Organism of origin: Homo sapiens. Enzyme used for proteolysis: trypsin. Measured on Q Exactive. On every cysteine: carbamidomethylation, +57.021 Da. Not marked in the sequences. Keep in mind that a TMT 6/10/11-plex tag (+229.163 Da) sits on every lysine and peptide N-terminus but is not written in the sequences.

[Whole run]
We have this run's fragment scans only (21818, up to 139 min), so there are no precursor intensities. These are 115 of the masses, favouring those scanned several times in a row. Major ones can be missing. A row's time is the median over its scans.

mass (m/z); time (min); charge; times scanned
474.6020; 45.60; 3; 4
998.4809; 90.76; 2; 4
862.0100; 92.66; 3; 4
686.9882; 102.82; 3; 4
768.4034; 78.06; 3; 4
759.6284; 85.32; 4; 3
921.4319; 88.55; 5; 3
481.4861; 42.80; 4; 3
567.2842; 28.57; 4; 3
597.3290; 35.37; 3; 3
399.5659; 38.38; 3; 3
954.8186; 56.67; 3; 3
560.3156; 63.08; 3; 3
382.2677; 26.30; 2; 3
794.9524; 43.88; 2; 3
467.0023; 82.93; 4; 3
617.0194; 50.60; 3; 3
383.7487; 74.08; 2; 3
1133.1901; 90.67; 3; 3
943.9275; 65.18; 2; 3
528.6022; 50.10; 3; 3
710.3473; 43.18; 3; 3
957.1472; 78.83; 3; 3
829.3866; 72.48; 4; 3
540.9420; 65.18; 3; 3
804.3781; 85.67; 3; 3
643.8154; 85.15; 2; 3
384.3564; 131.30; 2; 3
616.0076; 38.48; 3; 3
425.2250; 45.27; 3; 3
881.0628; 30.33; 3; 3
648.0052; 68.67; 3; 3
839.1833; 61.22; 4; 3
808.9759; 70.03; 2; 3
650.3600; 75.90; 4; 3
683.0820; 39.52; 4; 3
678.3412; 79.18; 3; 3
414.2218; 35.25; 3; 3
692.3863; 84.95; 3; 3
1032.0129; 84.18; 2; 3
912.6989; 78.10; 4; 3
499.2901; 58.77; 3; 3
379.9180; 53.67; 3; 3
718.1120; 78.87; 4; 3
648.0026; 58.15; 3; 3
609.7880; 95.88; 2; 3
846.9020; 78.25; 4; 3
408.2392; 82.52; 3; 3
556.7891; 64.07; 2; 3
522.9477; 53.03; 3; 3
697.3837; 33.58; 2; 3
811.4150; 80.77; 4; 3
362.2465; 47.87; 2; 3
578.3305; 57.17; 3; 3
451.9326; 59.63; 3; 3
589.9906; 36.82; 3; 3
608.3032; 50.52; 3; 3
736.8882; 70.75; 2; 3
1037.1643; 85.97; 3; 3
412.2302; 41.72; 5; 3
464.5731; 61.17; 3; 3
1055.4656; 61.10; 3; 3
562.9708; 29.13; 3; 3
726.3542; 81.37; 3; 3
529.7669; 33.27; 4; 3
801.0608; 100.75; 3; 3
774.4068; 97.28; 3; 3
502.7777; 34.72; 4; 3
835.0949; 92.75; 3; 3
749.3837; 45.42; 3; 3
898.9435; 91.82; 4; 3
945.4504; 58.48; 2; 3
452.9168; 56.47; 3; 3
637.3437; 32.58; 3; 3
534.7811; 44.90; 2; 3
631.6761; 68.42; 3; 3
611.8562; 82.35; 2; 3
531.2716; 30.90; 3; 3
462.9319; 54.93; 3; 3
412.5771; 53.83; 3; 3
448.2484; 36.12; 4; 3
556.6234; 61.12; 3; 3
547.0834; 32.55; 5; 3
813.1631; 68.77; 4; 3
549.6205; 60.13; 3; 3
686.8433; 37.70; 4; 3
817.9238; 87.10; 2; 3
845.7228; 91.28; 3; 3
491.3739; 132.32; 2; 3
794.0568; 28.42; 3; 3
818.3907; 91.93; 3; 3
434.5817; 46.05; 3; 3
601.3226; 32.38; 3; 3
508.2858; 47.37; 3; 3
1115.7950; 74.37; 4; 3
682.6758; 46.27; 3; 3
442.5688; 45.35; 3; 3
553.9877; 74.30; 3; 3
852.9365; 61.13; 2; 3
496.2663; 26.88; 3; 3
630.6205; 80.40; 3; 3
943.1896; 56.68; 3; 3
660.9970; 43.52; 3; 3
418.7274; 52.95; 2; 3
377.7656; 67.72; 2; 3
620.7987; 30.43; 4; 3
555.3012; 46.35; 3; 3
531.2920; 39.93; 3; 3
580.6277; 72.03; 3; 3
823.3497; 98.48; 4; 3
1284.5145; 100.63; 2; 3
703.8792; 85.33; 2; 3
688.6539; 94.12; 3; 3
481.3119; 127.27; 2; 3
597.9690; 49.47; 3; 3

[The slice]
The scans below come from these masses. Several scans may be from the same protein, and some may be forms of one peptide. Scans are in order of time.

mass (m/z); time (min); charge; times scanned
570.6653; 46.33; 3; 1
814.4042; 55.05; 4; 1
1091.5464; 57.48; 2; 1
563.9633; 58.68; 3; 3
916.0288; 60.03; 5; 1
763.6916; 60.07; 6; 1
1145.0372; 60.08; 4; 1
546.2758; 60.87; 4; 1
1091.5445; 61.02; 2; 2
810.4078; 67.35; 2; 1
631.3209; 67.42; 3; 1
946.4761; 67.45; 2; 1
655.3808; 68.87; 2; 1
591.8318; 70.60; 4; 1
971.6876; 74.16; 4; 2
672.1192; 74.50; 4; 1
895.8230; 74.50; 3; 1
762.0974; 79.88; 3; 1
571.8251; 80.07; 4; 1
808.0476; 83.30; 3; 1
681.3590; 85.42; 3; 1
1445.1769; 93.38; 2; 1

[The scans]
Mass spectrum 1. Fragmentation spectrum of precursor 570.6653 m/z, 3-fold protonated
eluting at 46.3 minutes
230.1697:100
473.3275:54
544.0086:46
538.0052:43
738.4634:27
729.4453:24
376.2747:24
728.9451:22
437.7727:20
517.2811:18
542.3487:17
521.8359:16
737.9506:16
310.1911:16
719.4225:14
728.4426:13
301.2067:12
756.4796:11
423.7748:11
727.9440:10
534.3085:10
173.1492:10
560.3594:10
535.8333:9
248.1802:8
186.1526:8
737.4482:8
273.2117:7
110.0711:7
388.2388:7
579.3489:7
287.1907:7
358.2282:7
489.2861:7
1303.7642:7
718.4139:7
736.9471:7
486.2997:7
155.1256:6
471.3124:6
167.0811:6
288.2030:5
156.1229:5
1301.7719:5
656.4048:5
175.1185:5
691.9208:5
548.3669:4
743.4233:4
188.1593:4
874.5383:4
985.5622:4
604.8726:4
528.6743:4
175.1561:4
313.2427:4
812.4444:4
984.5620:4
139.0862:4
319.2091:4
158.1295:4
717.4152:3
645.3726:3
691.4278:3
Annotated peaks: {"230.1697": "intact tag", "273.2117": "a1", "301.2067": "b1", "376.2747": "y1", "388.2388": "b2", "437.7727": "b4^2", "473.3275": "y2", "486.2997": "b5^2", "489.2861": "a3", "517.2811": "b3", "535.8333": "b6^2", "538.0052": "prec-98^3", "542.3487": "y3-98", "548.3669": "y6-98^2", "656.4048": "y8-98^2", "738.4634": "y5-98", "874.5383": "b4"}
Matches:
1. ASEKPVS[Phospho]PK (very strong, 99%)
From: Isoform 1 of Rho guanine nucleotide exchange factor 7 (ARHGEF7, Q14155-1) (or a close relative)

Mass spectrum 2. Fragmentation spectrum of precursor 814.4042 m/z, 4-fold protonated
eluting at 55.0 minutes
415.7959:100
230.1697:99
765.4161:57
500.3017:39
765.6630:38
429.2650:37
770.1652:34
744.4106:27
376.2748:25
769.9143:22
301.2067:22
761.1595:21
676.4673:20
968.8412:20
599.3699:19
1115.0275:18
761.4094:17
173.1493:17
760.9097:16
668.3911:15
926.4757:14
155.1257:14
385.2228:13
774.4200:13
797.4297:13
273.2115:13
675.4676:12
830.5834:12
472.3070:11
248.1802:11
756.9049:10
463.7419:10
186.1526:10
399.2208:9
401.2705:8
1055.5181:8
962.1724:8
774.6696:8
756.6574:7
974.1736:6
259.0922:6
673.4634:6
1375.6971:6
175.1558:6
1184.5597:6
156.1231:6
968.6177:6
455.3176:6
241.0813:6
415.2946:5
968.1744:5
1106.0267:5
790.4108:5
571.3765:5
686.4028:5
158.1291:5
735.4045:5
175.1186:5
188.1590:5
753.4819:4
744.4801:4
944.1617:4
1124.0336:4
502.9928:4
Annotated peaks: {"230.1697": "intact tag", "273.2115": "a1", "301.2067": "b1", "376.2748": "y1", "401.2705": "a2", "415.7959": "y3^2", "429.2650": "b2", "472.3070": "a3", "500.3017": "b3", "571.3765": "a4", "599.3699": "b4", "668.3911": "b5-98", "744.4801": "y8-98^2", "797.4297": "b6-98", "830.5834": "y3", "926.4757": "b7-98", "1055.5181": "b8-98", "1184.5597": "b9-98"}
Matches:
1. AQAVS[Phospho]EEEEEEEGKSSS[Phospho]PKK (moderate, 65%)
2. AQAVS[Phospho]EEEEEEEGKS[Phospho]SSPKK (very weak, 15%)
3. AQAVS[Phospho]EEEEEEEGKSS[Phospho]SPKK (very weak, 15%)
The fragments leave the site open.
From: ATP-dependent RNA helicase DDX24 (DDX24, Q9GZR7)

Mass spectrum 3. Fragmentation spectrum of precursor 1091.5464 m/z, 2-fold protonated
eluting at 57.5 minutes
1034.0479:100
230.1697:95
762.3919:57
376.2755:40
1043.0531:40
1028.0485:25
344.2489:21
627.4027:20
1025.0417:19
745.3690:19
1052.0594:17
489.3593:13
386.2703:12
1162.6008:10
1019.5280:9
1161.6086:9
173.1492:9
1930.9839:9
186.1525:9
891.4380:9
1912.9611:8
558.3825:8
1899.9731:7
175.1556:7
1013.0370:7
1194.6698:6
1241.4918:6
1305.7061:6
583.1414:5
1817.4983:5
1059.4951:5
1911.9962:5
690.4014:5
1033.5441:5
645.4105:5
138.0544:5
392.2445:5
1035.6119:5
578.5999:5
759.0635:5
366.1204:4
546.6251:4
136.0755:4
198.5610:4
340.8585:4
Annotated peaks: {"136.0755": "imm Y", "230.1697": "intact tag", "376.2755": "y1", "386.2703": "b1", "489.3593": "y2", "558.3825": "y3-98", "645.4105": "y4-98", "745.3690": "b5-17", "762.3919": "b5", "891.4380": "b6", "1059.4951": "b8-17"}
Matches:
1. RSSSDEQGLSYSS[Phospho]LK (moderate, 70%)
2. RSSSDEQGLSYS[Phospho]SLK (very weak, 20%)
3. RSSSDEQGLS[Phospho]YSSLK (very weak, 5%)
The fragments leave the site open.
From: Interleukin-1 receptor accessory protein (IL1RAP, Q9NPH3)

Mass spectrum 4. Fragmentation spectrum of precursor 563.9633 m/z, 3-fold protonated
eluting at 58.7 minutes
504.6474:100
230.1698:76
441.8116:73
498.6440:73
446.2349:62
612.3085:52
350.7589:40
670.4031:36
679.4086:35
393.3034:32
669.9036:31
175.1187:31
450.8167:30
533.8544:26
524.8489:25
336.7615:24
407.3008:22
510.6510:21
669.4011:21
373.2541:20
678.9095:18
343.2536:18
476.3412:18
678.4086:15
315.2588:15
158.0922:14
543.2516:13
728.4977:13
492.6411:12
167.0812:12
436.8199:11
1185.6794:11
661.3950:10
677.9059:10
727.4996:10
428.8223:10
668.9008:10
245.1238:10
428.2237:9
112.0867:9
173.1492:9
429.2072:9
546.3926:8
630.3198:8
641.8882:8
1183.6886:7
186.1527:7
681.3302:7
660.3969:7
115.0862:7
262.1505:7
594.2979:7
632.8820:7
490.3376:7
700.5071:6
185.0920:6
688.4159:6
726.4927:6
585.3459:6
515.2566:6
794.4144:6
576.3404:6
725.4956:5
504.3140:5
Annotated peaks: {"112.0867": "imm R-17", "158.0922": "y1-17", "175.1187": "y1", "230.1698": "intact tag", "245.1238": "y2-17", "262.1505": "y2", "315.2588": "a1", "343.2536": "b1", "350.7589": "b2^2", "407.3008": "b3^2", "428.2237": "y4-18", "429.2072": "y4-17", "441.8116": "b4-98^2", "446.2349": "y4", "490.3376": "b5-98^2", "515.2566": "y5-98", "612.3085": "y6-98", "700.5071": "b2"}
Matches:
1. LKLS[Phospho]PS[Phospho]PSSR (very strong, 99%)
From: Lamin-B1 (LMNB1, P20700) (or a close relative)

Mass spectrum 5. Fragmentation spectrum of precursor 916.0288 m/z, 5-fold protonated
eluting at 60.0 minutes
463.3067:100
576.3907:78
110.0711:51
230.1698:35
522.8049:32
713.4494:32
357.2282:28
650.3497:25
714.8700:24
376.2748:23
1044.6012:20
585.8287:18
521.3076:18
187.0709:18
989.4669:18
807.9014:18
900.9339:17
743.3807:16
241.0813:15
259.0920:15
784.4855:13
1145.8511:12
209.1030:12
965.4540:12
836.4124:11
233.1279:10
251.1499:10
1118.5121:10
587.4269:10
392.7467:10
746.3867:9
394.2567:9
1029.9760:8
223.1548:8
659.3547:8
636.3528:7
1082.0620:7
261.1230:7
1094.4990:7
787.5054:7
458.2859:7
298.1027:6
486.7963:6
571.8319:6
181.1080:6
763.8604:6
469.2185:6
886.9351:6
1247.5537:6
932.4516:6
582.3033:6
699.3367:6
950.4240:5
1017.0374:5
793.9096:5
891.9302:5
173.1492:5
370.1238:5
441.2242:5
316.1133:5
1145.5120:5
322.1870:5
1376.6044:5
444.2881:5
Annotated peaks: {"110.0711": "imm H", "181.1080": "internal-AH-28", "187.0709": "internal-EG", "209.1030": "internal-AH", "223.1548": "y2-18^2", "230.1698": "intact tag", "233.1279": "internal-PY-28", "241.0813": "internal-EE-18", "251.1499": "internal-HL", "259.0920": "internal-EE", "261.1230": "internal-PY", "298.1027": "internal-EEG-18", "316.1133": "internal-EEG", "322.1870": "internal-AHL", "357.2282": "y4^2", "376.2748": "y1", "392.7467": "y5^2", "394.2567": "b3^2", "458.2859": "b4^2", "463.3067": "y2", "469.2185": "internal-PYAH", "486.7963": "b5^2", "521.3076": "b6-98^2", "522.8049": "y7^2", "576.3907": "y3", "582.3033": "internal-PYAHL", "585.8287": "b7-98^2", "587.4269": "b1", "650.3497": "b8-98^2", "659.3547": "y14^3", "699.3367": "b8^2", "713.4494": "y4", "714.8700": "b9-98^2", "743.3807": "b10-98^2", "763.8604": "b9^2", "784.4855": "y5", "787.5054": "b3", "807.9014": "b11-98^2", "836.4124": "b12-98^2", "900.9339": "b13-98^2", "965.4540": "b14-98^2", "1017.0374": "y15^2", "1029.9760": "b15-98^2", "1044.6012": "y7", "1094.4990": "b16-98^2"}
Matches:
1. KAEQGS[Phospho]EEEGEGEEEEEEGGESKADDPYAHLSK (very strong, 99%)
From: ATP-binding cassette sub-family F member 1 (ABCF1, Q8NE71)

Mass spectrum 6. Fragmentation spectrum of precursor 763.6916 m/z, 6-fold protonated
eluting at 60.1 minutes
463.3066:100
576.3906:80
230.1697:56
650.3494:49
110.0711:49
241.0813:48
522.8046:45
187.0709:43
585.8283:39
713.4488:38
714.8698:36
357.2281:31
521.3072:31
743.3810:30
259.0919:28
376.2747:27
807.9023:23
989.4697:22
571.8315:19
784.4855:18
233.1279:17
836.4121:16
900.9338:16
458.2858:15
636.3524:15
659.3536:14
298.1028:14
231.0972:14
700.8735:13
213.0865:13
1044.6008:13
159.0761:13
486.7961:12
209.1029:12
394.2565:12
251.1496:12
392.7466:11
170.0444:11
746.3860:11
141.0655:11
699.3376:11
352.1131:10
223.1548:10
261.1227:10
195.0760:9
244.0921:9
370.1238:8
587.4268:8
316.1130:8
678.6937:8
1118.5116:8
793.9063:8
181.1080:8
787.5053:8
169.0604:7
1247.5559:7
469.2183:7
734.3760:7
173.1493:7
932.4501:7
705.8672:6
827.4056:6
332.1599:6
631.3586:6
Annotated peaks: {"110.0711": "imm H", "159.0761": "internal-EG-28", "169.0604": "internal-EG-18", "181.1080": "internal-AH-28", "187.0709": "internal-EG", "209.1029": "internal-AH", "213.0865": "internal-DP", "223.1548": "y2-18^2", "230.1697": "intact tag", "231.0972": "internal-EE-28", "233.1279": "internal-PY-28", "241.0813": "internal-EE-18", "244.0921": "internal-GEG", "251.1496": "internal-HL", "259.0919": "internal-EE", "261.1227": "internal-PY", "298.1028": "internal-EEG-18", "316.1130": "internal-EEG", "332.1599": "internal-PYA", "357.2281": "y4^2", "376.2747": "y1", "392.7466": "y5^2", "394.2565": "b3^2", "458.2858": "b4^2", "463.3066": "y2", "469.2183": "internal-PYAH", "486.7961": "b5^2", "521.3072": "b6-98^2", "522.8046": "y7^2", "576.3906": "y3", "585.8283": "b7-98^2", "587.4268": "b1", "631.3586": "internal-GESK", "650.3494": "b8-98^2", "659.3536": "y14^3", "699.3376": "b8^2", "713.4488": "y4", "714.8698": "b9-98^2", "743.3810": "b10-98^2", "784.4855": "y5", "787.5053": "b3", "807.9023": "b11-98^2", "836.4121": "b12-98^2", "900.9338": "b13-98^2", "1044.6008": "y7"}
Matches:
1. KAEQGS[Phospho]EEEGEGEEEEEEGGESKADDPYAHLSK selected as M+1 (very strong, 99%)
From: ATP-binding cassette sub-family F member 1 (ABCF1, Q8NE71)

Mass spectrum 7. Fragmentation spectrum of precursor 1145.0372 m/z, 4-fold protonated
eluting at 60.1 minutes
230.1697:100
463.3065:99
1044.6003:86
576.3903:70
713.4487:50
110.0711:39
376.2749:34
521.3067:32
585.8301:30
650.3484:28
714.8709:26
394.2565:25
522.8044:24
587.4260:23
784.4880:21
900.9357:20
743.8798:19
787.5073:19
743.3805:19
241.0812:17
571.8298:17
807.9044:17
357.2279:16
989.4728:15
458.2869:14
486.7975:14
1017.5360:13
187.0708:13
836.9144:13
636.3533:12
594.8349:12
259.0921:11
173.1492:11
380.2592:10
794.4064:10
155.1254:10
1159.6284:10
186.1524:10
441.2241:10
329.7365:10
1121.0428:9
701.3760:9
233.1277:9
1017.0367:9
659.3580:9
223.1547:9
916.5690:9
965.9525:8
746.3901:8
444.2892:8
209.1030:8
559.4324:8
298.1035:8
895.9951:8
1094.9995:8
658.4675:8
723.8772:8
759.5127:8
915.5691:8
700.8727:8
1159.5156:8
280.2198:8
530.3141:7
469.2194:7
Annotated peaks: {"110.0711": "imm H", "187.0708": "internal-EG", "209.1030": "internal-AH", "223.1547": "y2-18^2", "230.1697": "intact tag", "241.0812": "internal-EE-18", "259.0921": "internal-EE", "329.7365": "b2^2", "357.2279": "y4^2", "376.2749": "y1", "394.2565": "b3^2", "458.2869": "b4^2", "463.3065": "y2", "469.2194": "internal-PYAH", "486.7975": "b5^2", "521.3067": "b6-98^2", "522.8044": "y7^2", "559.4324": "a1", "576.3903": "y3", "585.8301": "b7-98^2", "587.4260": "b1", "650.3484": "b8-98^2", "658.4675": "b2", "659.3580": "y14^3", "713.4487": "y4", "714.8709": "b9-98^2", "743.3805": "b10-98^2", "743.8798": "b10-98^2+i", "759.5127": "a3", "784.4880": "y5", "787.5073": "b3", "807.9044": "b11-98^2", "900.9357": "b13-98^2", "915.5691": "b4", "916.5690": "b4+i", "1017.0367": "y15^2", "1017.5360": "y15^2+i", "1044.6003": "y7", "1159.6284": "y8"}
Matches:
1. KAEQGS[Phospho]EEEGEGEEEEEEGGESKADDPYAHLSK selected as M+1 (very strong, 99%)
From: ATP-binding cassette sub-family F member 1 (ABCF1, Q8NE71)

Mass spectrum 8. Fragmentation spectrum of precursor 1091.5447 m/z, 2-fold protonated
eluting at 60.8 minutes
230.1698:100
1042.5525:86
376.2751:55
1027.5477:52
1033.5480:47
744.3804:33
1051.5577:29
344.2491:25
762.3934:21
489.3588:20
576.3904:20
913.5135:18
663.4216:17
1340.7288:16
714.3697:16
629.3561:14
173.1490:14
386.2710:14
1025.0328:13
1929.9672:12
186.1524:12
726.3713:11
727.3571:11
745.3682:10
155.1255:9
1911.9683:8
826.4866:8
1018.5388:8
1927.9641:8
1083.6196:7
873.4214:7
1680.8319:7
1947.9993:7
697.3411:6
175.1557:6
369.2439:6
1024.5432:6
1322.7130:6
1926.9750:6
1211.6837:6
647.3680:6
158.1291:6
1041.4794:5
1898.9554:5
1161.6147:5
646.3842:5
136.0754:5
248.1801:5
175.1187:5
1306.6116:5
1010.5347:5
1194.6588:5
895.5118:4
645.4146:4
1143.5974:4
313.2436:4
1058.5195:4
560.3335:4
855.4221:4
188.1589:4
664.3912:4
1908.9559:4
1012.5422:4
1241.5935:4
Annotated peaks: {"136.0754": "imm Y", "230.1698": "intact tag", "376.2751": "y1", "386.2710": "b1", "489.3588": "y2", "560.3335": "b3", "576.3904": "y3", "629.3561": "b4-98", "645.4146": "y4-18", "663.4216": "y4", "744.3804": "b5-98", "826.4866": "y5", "873.4214": "b6-98", "895.5118": "y6-18", "913.5135": "y6", "1042.5525": "prec-98^2", "1083.6196": "y8", "1194.6588": "y9-17", "1211.6837": "y9", "1322.7130": "y10-18", "1340.7288": "y10"}
Matches:
1. RSSS[Phospho]DEQGLSYSSLK (strong, 90%)
From: Interleukin-1 receptor accessory protein (IL1RAP, Q9NPH3)

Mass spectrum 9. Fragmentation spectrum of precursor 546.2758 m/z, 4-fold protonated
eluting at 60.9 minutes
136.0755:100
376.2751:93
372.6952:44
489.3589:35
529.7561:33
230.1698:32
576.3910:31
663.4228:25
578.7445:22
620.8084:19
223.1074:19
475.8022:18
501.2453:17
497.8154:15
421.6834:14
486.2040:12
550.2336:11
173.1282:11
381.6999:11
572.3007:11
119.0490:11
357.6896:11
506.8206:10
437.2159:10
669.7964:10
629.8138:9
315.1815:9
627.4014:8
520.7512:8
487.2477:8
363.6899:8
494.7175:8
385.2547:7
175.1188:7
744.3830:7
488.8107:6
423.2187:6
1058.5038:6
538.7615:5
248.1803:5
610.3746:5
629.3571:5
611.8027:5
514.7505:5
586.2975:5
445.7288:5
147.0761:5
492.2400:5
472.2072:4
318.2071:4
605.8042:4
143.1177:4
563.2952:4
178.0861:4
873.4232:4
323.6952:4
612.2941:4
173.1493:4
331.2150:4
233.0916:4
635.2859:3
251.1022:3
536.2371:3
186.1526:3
Annotated peaks: {"136.0755": "imm Y", "223.1074": "internal-SY-28", "230.1698": "intact tag", "233.0916": "internal-SY-18", "251.1022": "internal-SY", "315.1815": "b4-98^2", "372.6952": "b5-98^2", "376.2751": "y1", "421.6834": "b5^2", "437.2159": "b6-98^2", "486.2040": "b6^2", "489.3589": "y2", "501.2453": "b7-98^2", "529.7561": "b8-98^2", "550.2336": "b7^2", "576.3910": "y3", "578.7445": "b8^2", "586.2975": "b9-98^2", "629.3571": "b4-98", "629.8138": "b10-98^2", "635.2859": "b9^2", "663.4228": "y4", "669.7964": "b10-18^2", "744.3830": "b5-98", "873.4232": "b6-98", "1058.5038": "b8-98"}
Matches:
1. RSSS[Phospho]DEQGLSYSSLK (weak, 45%)
2. RS[Phospho]SSDEQGLSYSSLK (very weak, 30%)
3. RSS[Phospho]SDEQGLSYSSLK (very weak, 25%)
The fragments leave the site open.
From: Interleukin-1 receptor accessory protein (IL1RAP, Q9NPH3)

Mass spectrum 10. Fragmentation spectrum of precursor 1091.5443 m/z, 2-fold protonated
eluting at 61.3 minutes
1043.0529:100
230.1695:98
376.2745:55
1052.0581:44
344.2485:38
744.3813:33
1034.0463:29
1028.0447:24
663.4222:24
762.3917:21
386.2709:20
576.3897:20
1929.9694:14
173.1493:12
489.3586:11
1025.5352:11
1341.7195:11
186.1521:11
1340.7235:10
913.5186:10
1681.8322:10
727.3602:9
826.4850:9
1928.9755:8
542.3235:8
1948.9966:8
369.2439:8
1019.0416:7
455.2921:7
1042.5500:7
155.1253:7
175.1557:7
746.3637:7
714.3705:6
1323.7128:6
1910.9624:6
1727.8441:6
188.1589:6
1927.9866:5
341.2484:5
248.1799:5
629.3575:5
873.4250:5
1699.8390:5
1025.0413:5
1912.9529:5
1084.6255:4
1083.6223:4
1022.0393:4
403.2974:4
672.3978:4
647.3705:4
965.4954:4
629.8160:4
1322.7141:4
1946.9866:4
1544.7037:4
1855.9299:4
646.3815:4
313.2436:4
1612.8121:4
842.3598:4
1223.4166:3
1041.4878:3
The same precursor as scan 8. A modification may sit on another residue here, which would move the fragments between the two sites. The peaks in common include that scan's y1, y2, y3, y4, y5, y6, y8 and y10.
Annotated peaks: {"230.1695": "intact tag", "376.2745": "y1", "386.2709": "b1", "455.2921": "b2-98", "489.3586": "y2", "576.3897": "y3", "629.3575": "b4-98", "629.8160": "b10-98^2", "663.4222": "y4", "744.3813": "b5-98", "826.4850": "y5", "842.3598": "b5", "873.4250": "b6-98", "913.5186": "y6", "1042.5500": "prec-98^2", "1083.6223": "y8", "1084.6255": "y8+i", "1322.7141": "y10-18", "1340.7235": "y10", "1341.7195": "y10+i"}
Matches:
1. RS[Phospho]SSDEQGLSYSSLK (weak, 55%)
2. RSSS[Phospho]DEQGLSYSSLK (very weak, 25%)
3. RSS[Phospho]SDEQGLSYSSLK (very weak, 20%)
The fragments leave the site open.
From: Interleukin-1 receptor accessory protein (IL1RAP, Q9NPH3)

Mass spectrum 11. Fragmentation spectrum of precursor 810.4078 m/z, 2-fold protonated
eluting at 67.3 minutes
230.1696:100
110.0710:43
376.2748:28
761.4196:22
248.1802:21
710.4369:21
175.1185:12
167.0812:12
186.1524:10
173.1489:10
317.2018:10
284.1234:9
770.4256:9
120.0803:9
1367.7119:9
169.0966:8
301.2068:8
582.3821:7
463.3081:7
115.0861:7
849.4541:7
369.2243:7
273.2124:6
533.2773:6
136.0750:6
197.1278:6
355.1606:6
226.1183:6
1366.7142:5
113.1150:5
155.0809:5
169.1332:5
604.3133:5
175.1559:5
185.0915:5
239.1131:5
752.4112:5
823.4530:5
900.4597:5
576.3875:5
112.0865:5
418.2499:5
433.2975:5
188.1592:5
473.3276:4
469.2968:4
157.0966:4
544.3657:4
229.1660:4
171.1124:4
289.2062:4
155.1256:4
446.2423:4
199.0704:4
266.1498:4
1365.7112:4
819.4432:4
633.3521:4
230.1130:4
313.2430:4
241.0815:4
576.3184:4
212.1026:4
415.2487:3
Annotated peaks: {"230.1696": "intact tag", "289.2062": "a1", "317.2018": "b1", "376.2748": "y1", "418.2499": "a2", "446.2423": "b2", "463.3081": "y2", "533.2773": "b3", "576.3184": "a4", "576.3875": "y3", "604.3133": "b4", "761.4196": "prec-98^2"}
Matches:
1. SESALS[Phospho]CLSK (strong, 95%)
From: ATP-dependent RNA helicase DDX24 (DDX24, Q9GZR7)

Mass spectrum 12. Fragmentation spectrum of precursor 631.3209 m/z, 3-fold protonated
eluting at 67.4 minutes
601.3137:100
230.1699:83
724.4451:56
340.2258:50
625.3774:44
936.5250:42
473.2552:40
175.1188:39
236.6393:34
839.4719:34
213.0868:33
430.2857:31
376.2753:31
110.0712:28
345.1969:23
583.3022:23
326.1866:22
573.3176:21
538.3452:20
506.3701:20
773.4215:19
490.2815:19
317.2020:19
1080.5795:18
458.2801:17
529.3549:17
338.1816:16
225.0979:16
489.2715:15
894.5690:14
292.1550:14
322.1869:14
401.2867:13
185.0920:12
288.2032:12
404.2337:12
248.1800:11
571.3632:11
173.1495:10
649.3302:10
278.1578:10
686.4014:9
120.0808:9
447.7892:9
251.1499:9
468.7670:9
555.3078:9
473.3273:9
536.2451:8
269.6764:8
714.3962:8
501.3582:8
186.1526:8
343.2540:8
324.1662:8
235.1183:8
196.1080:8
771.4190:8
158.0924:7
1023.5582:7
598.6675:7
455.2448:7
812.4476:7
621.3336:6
Annotated peaks: {"110.0712": "imm H", "158.0924": "y1-17", "175.1188": "y1", "185.0920": "internal-SP", "213.0868": "internal-PD", "225.0979": "internal-SH", "230.1699": "intact tag", "251.1499": "internal-HL", "269.6764": "y4^2", "288.2032": "y2", "317.2020": "b1", "324.1662": "internal-VSH", "338.1816": "internal-SHL", "401.2867": "y3", "404.2337": "b2", "468.7670": "y8^2", "473.2552": "b3-98", "536.2451": "internal-PDVSH", "538.3452": "y4", "601.3137": "b4-98", "625.3774": "y5", "649.3302": "internal-PDVSHL", "714.3962": "b5-98", "724.4451": "y6", "771.4190": "b6-98", "839.4719": "y7", "936.5250": "y8", "1023.5582": "y9", "1080.5795": "y10"}
Matches:
1. SSS[Phospho]QLGSPDVSHLIR (very strong, 98%)
From: Protein TANC2 (TANC2, Q9HCD6)

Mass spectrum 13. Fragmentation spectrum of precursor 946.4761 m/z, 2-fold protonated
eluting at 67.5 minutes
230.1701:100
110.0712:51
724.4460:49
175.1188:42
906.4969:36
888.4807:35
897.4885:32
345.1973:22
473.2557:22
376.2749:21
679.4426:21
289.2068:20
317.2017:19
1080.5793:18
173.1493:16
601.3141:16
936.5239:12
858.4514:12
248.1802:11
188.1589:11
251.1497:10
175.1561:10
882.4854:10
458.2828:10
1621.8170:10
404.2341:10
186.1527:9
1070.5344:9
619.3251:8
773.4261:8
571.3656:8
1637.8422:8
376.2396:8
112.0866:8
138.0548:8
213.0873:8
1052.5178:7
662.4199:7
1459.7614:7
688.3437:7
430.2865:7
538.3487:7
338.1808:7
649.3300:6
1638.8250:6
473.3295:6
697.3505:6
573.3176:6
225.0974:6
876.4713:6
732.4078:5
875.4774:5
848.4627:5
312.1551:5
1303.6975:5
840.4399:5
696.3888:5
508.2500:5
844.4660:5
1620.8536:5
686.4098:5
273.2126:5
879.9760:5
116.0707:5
The same neutral mass as scan 12, at another charge and at about the same time. A modification may sit on another residue here, which would move the fragments between the two sites. Recurring here: that scan's b1, b2, y1, y4, y6 and y8.
Annotated peaks: {"110.0712": "imm H", "112.0866": "imm R-17", "175.1188": "y1", "230.1701": "intact tag", "289.2068": "a1", "312.1551": "internal-PDV", "317.2017": "b1", "338.1808": "internal-SHL", "376.2396": "a2", "404.2341": "b2", "473.2557": "b3-18", "538.3487": "y4", "601.3141": "b4-18", "619.3251": "b4", "649.3300": "internal-PDVSHL", "697.3505": "b12-98^2", "724.4460": "y6", "732.4078": "b5", "858.4514": "b7-98", "897.4885": "prec-98^2", "936.5239": "y8", "1070.5344": "b9-98"}
Matches:
1. SSSQLGS[Phospho]PDVSHLIR (strong, 90%)
2. SSS[Phospho]QLGSPDVSHLIR (very weak, 10%)
The fragments leave the site open.
From: Protein TANC2 (TANC2, Q9HCD6)

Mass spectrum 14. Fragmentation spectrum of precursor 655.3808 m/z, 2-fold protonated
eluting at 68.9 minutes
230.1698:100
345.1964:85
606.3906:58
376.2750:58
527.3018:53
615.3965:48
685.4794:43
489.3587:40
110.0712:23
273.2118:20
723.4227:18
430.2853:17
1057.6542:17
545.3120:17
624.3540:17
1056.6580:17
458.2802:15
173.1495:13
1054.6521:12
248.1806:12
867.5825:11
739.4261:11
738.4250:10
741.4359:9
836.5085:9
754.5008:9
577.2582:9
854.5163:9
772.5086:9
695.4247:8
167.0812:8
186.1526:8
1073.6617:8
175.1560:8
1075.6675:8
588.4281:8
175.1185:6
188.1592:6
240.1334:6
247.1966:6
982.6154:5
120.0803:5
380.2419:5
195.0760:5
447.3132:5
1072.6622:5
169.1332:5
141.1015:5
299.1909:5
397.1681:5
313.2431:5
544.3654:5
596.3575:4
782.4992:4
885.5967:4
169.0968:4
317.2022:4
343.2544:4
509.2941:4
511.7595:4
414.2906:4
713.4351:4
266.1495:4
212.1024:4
Annotated peaks: {"230.1698": "intact tag", "317.2022": "a1", "345.1964": "b1", "376.2750": "y1", "430.2853": "a2", "458.2802": "b2", "489.3587": "y2", "527.3018": "b3-98", "588.4281": "y3", "606.3906": "prec-98^2", "624.3540": "b4-98", "685.4794": "y4", "723.4227": "b5-98", "754.5008": "y5-98", "836.5085": "b6-98", "867.5825": "y6-98"}
Matches:
1. DIS[Phospho]PVLK (weak, 50%)
2. DLS[Phospho]PVLK (weak, 50%)
I/L variants: identical fragment masses.
From: Olfactory receptor 10K1 (OR10K1, Q8NGX5) (or a close relative)

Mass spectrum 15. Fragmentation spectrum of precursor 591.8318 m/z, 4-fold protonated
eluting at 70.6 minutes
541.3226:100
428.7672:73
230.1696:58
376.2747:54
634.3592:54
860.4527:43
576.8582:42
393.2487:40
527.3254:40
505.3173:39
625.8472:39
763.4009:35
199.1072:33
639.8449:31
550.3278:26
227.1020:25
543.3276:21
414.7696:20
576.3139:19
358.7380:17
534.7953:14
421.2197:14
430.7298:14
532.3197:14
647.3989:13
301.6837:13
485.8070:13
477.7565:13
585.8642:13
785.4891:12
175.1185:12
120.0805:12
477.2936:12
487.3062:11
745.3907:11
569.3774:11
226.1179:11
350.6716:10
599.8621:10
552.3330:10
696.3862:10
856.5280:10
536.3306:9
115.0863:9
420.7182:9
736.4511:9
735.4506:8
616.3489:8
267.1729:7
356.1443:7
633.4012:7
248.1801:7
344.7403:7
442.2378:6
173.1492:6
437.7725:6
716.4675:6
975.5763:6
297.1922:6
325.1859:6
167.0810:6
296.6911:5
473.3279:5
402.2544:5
Annotated peaks: {"199.1072": "internal-PE-28", "226.1179": "internal-PQ", "227.1020": "internal-PE", "230.1696": "intact tag", "325.1859": "internal-PQV", "356.1443": "internal-PEE", "358.7380": "b2^2", "376.2747": "y1", "393.2487": "b3-98^2", "428.7672": "b4-98^2", "430.7298": "y5^2", "442.2378": "b3^2", "477.2936": "b5-98^2", "477.7565": "b4^2", "487.3062": "y2-18", "505.3173": "y2", "541.3226": "b6-98^2", "616.3489": "y3-18", "634.3592": "y3", "639.8449": "b7^2", "647.3989": "b8-98^2", "696.3862": "b8^2", "716.4675": "b2", "745.3907": "y4-18", "763.4009": "y4", "785.4891": "b3-98", "856.5280": "b4-98", "860.4527": "y5"}
Matches:
1. KES[Phospho]APQVLLPEEEK (very strong, 99%)
From: Isoform 1 of Rho guanine nucleotide exchange factor 7 (ARHGEF7, Q14155-1) (or a close relative)

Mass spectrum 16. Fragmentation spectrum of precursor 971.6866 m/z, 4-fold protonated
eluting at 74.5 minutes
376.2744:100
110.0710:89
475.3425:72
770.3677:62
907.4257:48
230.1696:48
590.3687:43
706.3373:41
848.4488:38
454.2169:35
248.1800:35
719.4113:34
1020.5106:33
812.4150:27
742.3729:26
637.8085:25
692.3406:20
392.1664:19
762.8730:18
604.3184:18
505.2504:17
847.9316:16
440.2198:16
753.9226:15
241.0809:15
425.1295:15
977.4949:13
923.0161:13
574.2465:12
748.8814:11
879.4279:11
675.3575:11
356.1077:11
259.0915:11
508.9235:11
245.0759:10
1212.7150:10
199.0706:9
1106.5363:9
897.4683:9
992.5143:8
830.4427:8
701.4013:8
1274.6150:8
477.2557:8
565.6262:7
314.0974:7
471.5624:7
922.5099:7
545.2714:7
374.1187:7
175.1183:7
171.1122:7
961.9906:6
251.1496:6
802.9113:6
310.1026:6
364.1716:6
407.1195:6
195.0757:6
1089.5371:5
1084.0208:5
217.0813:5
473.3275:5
Annotated peaks: no ion series assigned
Matches: unassigned

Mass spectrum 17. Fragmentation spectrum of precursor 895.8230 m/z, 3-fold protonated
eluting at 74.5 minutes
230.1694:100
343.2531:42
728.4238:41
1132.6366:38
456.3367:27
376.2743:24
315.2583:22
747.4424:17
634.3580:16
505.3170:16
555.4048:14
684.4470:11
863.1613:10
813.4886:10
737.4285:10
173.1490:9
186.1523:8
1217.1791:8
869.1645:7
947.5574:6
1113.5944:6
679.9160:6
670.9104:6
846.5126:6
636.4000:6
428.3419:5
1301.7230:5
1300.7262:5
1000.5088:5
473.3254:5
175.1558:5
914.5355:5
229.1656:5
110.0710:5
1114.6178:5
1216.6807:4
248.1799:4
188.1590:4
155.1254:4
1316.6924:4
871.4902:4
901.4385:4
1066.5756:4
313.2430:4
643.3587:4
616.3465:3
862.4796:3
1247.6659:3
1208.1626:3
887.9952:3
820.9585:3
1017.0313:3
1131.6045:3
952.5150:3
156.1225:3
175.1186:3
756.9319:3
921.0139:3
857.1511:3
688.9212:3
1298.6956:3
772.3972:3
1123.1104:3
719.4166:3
Annotated peaks: {"230.1694": "intact tag", "315.2583": "a1", "343.2531": "b1", "376.2743": "y1", "428.3419": "a2", "456.3367": "b2", "505.3170": "y2", "555.4048": "b3", "616.3465": "y3-18", "634.3580": "y3", "636.4000": "b7^2", "670.9104": "b8-98^2", "684.4470": "b4", "728.4238": "b9-98^2", "747.4424": "y4", "756.9319": "b10-98^2", "813.4886": "b5", "820.9585": "b11-98^2", "846.5126": "y5", "863.1613": "prec-98^3", "871.4902": "b12-98^2", "887.9952": "y12-98^2", "914.5355": "b6", "921.0139": "b13-98^2", "947.5574": "y6", "952.5150": "y13-98^2", "1017.0313": "y14-98^2", "1066.5756": "y15-98^2", "1114.6178": "y8-18", "1123.1104": "y16-98^2", "1132.6366": "y8", "1247.6659": "y9", "1316.6924": "y10-98"}
Matches:
1. IIVEETKS[Phospho]N[Deamidated]GQTVIEEK (strong, 90%)
From: Isoform 1 of Rho guanine nucleotide exchange factor 7 (ARHGEF7, Q14155-1) (or a close relative)

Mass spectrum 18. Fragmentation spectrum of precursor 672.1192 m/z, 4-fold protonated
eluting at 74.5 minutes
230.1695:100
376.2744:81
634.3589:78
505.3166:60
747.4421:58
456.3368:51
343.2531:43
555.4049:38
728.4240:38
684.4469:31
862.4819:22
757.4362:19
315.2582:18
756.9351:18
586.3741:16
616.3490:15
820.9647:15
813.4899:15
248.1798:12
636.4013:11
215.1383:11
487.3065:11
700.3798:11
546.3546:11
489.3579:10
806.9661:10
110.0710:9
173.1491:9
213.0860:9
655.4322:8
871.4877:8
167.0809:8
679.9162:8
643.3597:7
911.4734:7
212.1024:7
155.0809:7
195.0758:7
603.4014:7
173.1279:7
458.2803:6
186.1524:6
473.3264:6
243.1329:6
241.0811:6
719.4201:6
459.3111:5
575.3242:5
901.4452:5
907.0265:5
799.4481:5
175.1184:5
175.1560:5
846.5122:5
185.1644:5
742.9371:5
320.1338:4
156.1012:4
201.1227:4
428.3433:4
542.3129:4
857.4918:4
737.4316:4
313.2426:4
Same neutral mass as scan 17, at another charge and at about the same time. A modification may sit on another residue here, which would move the fragments between the two sites. Recurring here: scan 17's b4, b5, b7^2, y1, y2, y3, y4 and y5.
Annotated peaks: {"215.1383": "internal-IE-28", "230.1695": "intact tag", "243.1329": "internal-IE", "315.2582": "a1", "343.2531": "b1", "376.2744": "y1", "428.3433": "a2", "456.3368": "b2", "459.3111": "internal-TK", "487.3065": "y2-18", "505.3166": "y2", "555.4049": "b3", "616.3490": "y3-18", "634.3589": "y3", "636.4013": "b7^2", "679.9162": "b8^2", "684.4469": "b4", "728.4240": "b9-18^2", "737.4316": "b9^2", "747.4421": "y4", "756.9351": "b10-18^2", "757.4362": "b10-18^2+i", "813.4899": "b5", "820.9647": "b11-18^2", "846.5122": "y5", "871.4877": "b12-98^2", "911.4734": "b12-18^2"}
Matches:
1. IIVEETKSN[Deamidated]GQT[Phospho]VIEEK (strong, 85%)
2. something unlisted (very weak, 15%)
From: Isoform 1 of Rho guanine nucleotide exchange factor 7 (ARHGEF7, Q14155-1) (or a close relative)

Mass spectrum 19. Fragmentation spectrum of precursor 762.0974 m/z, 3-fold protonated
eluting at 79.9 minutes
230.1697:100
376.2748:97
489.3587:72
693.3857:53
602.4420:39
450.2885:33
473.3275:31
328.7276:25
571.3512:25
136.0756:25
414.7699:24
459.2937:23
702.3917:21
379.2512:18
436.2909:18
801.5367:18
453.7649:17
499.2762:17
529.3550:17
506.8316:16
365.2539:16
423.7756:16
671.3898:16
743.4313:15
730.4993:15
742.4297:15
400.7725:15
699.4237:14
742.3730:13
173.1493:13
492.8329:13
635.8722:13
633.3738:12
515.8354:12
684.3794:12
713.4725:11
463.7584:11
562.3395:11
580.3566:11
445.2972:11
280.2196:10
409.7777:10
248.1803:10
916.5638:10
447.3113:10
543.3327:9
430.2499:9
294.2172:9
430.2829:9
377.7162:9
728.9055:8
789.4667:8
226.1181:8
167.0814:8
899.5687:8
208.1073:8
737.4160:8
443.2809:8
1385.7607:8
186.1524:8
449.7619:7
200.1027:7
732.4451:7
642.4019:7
Annotated peaks: {"200.1027": "internal-AQ", "230.1697": "intact tag", "294.2172": "b1^2", "328.7276": "b2-98^2", "376.2748": "y1", "377.7162": "b2^2", "379.2512": "b3-98^2", "414.7699": "b4-98^2", "450.2885": "b5-98^2", "463.7584": "b4^2", "489.3587": "y2", "499.2762": "b5^2", "506.8316": "b6-98^2", "571.3512": "b7-98^2", "602.4420": "y3", "635.8722": "b8-98^2", "693.3857": "b9-98^2", "713.4725": "y4-17", "728.9055": "b10-98^2", "730.4993": "y4", "742.3730": "b9^2", "801.5367": "y5", "899.5687": "b5-98", "916.5638": "y6", "1385.7607": "b9-98"}
Matches:
1. KS[Phospho]TAALEEDAQILK (very strong, 98%)
From: Isoform 1 of Rho guanine nucleotide exchange factor 7 (ARHGEF7, Q14155-1) (or a close relative)

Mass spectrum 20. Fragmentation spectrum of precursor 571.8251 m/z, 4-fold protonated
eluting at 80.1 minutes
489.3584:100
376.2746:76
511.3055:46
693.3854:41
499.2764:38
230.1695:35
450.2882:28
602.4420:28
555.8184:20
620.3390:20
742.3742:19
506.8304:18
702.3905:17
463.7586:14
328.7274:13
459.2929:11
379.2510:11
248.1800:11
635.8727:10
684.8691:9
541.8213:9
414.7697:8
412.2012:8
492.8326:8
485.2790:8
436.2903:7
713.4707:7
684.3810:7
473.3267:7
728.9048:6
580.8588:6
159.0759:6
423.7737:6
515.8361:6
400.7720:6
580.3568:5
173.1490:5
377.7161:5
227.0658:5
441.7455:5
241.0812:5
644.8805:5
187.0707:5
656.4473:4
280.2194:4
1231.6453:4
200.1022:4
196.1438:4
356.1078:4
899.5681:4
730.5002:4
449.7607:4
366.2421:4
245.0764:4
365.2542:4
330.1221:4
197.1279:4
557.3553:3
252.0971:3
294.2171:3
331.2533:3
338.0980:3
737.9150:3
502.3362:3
The same neutral mass as scan 19, at another charge and at about the same time. The peaks in common include that scan's b2^2, b4^2, b5^2, b9^2, y1, y2, y3 and y4.
Annotated peaks: {"159.0759": "internal-DA-28", "187.0707": "internal-DA", "200.1022": "internal-AQ", "227.0658": "internal-ED-18", "230.1695": "intact tag", "245.0764": "internal-ED", "294.2171": "b1^2", "328.7274": "b2-98^2", "376.2746": "y1", "377.7161": "b2^2", "379.2510": "b3-98^2", "414.7697": "b4-98^2", "450.2882": "b5-98^2", "463.7586": "b4^2", "489.3584": "y2", "499.2764": "b5^2", "506.8304": "b6-98^2", "555.8184": "b6^2", "602.4420": "y3", "620.3390": "b7^2", "635.8727": "b8-98^2", "656.4473": "b2-98", "693.3854": "b9-98^2", "713.4707": "y4-17", "728.9048": "b10-98^2", "730.5002": "y4", "742.3742": "b9^2", "899.5681": "b5-98"}
Matches:
1. KS[Phospho]TAALEEDAQILK (very strong, 99%)
From: Isoform 1 of Rho guanine nucleotide exchange factor 7 (ARHGEF7, Q14155-1) (or a close relative)

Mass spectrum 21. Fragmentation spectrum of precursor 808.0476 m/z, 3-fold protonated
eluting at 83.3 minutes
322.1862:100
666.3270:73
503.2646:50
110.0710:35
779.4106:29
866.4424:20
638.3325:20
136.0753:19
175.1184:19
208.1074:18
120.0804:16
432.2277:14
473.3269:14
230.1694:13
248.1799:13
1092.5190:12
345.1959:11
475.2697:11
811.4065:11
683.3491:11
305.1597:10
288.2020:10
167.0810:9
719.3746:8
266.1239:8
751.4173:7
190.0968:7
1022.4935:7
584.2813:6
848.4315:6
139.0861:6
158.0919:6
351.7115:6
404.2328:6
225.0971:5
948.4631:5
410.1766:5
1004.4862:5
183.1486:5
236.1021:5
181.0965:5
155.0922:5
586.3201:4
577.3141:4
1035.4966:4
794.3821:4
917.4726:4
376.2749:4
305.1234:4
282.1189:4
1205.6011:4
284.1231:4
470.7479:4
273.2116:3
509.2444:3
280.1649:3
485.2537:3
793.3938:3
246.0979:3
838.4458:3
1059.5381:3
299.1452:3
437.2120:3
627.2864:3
Annotated peaks: {"110.0710": "imm H", "120.0804": "imm F", "136.0753": "imm Y", "158.0919": "y1-17", "175.1184": "y1", "225.0971": "internal-SH", "230.1694": "intact tag", "266.1239": "internal-HQ", "282.1189": "internal-GSH", "305.1597": "y2-17", "322.1862": "y2", "345.1959": "b1", "404.2328": "a2", "410.1766": "internal-GSHQ", "432.2277": "b2", "437.2120": "y3", "475.2697": "a3", "485.2537": "b3-18", "503.2646": "b3", "509.2444": "y8-18^2", "584.2813": "y4", "638.3325": "a4", "666.3270": "b4", "683.3491": "y5", "751.4173": "a5", "779.4106": "b5", "793.3938": "y6-18", "794.3821": "y6-17", "811.4065": "y6", "838.4458": "a6", "848.4315": "b6-18", "866.4424": "b6", "948.4631": "y7", "1022.4935": "b8-98", "1035.4966": "y8", "1092.5190": "y9", "1205.6011": "y10"}
Matches:
1. DSAYISSS[Phospho]PLGSHQVFDFR (strong, 85%)
2. DSAYISS[Phospho]SPLGSHQVFDFR (very weak, 15%)
The fragments leave the site open.
From: Protein TANC2 (TANC2, Q9HCD6)

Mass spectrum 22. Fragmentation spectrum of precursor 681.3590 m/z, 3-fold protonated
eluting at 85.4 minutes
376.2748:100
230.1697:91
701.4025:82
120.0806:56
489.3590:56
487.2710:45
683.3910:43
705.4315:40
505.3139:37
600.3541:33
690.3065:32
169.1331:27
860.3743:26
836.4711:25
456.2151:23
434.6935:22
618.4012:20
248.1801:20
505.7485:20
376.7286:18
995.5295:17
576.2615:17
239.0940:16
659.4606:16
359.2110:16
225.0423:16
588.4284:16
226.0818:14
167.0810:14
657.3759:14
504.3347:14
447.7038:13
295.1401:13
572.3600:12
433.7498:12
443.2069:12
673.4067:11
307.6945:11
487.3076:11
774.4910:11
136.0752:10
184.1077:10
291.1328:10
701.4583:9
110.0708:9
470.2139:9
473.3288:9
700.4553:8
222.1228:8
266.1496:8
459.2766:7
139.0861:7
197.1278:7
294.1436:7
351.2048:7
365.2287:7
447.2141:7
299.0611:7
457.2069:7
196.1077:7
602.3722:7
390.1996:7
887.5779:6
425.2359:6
Annotated peaks: {"230.1697": "intact tag", "359.2110": "b1", "376.2748": "y1", "459.2766": "a2", "487.2710": "b2", "487.3076": "y2-18", "505.3139": "y2", "572.3600": "a3", "600.3541": "b3", "618.4012": "y3", "673.4067": "a4", "683.3910": "b4-18", "701.4025": "b4", "705.4315": "y4", "836.4711": "y5", "995.5295": "b7-98"}
Matches:
1. EQLTPS[Phospho]QIMSLEK (very strong, 98%)
From: Transcription factor A, mitochondrial (TFAM, Q00059)

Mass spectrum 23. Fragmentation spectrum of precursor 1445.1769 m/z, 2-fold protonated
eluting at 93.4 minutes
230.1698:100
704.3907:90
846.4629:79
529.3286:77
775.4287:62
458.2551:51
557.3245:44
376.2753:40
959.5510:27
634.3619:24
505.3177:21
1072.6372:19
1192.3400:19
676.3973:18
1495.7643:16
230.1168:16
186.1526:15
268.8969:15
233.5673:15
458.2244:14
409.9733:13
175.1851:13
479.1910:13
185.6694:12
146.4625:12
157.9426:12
Annotated peaks: {"230.1698": "intact tag", "376.2753": "y1", "458.2551": "b3", "505.3177": "y2", "529.3286": "a4", "557.3245": "b4", "634.3619": "y3", "676.3973": "a5", "704.3907": "b5", "775.4287": "b6", "846.4629": "b7", "959.5510": "b8", "1072.6372": "b9"}
Matches:
1. GGNVFAALIQDQS[Phospho]EEEEEEEK (very strong, 99%)
From: ATP-binding cassette sub-family F member 1 (ABCF1, Q8NE71)

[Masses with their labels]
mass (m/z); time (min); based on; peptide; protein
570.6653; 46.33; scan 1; ASEKPVS[Phospho]PK; ARHGEF7 (or a close relative)
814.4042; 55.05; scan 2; AQAVS[Phospho]EEEEEEEGKSSS[Phospho]PKK (site uncertain); DDX24
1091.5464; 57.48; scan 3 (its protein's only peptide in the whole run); RSSSDEQGLSYSS[Phospho]LK (site uncertain); IL1RAP (rests on one peptide)
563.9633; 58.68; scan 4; LKLS[Phospho]PS[Phospho]PSSR; LMNB1 (or a close relative)
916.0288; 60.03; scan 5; KAEQGS[Phospho]EEEGEGEEEEEEGGESKADDPYAHLSK; ABCF1
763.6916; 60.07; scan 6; KAEQGS[Phospho]EEEGEGEEEEEEGGESKADDPYAHLSK selected as M+1; ABCF1
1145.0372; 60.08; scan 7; KAEQGS[Phospho]EEEGEGEEEEEEGGESKADDPYAHLSK selected as M+1; ABCF1
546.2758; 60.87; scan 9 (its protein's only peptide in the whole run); RSSS[Phospho]DEQGLSYSSLK (site uncertain); IL1RAP (rests on one peptide)
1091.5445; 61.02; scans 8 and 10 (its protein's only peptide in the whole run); RSSS[Phospho]DEQGLSYSSLK; IL1RAP (rests on one peptide)
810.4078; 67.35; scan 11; SESALS[Phospho]CLSK; DDX24
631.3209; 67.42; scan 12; SSS[Phospho]QLGSPDVSHLIR; TANC2
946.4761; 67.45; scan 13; SSSQLGS[Phospho]PDVSHLIR (site uncertain); TANC2
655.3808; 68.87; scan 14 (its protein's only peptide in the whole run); DIS[Phospho]PVLK (I or L uncertain); OR10K1 (or a close relative) (rests on one peptide)
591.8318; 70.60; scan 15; KES[Phospho]APQVLLPEEEK; ARHGEF7 (or a close relative)
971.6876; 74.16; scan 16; unassigned; -
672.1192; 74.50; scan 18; IIVEETKSN[Deamidated]GQT[Phospho]VIEEK; ARHGEF7 (or a close relative)
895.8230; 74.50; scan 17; IIVEETKS[Phospho]N[Deamidated]GQTVIEEK; ARHGEF7 (or a close relative)
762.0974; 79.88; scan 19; KS[Phospho]TAALEEDAQILK; ARHGEF7 (or a close relative)
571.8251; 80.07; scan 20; KS[Phospho]TAALEEDAQILK; ARHGEF7 (or a close relative)
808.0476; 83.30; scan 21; DSAYISSS[Phospho]PLGSHQVFDFR (site uncertain); TANC2
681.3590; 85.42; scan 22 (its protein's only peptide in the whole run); EQLTPS[Phospho]QIMSLEK; TFAM (rests on one peptide)
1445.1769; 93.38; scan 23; GGNVFAALIQDQS[Phospho]EEEEEEEK; ABCF1

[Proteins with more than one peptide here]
- Scans 1, 15, 17, 18, 19 and 20: 4 peptides of Isoform 1 of Rho guanine nucleotide exchange factor 7 (ARHGEF7, Q14155-1). These scans cover residues 65-73, 524-537 and 558-588 of its 646 residues. Each could also come from a close relative.
- Scans 2 and 11: 2 peptides of ATP-dependent RNA helicase DDX24 (DDX24, Q9GZR7). These scans cover residues 78-97 and 826-835 of its 859 residues.
- Scans 5, 6, 7 and 23: 2 peptides of ATP-binding cassette sub-family F member 1 (ABCF1, Q8NE71). These scans cover residues 128-148 and 223-255 of its 845 residues.
- Scans 12, 13 and 21: 2 peptides of Protein TANC2 (TANC2, Q9HCD6). These scans cover residues 1451-1469 and 1738-1752 of its 1990 residues.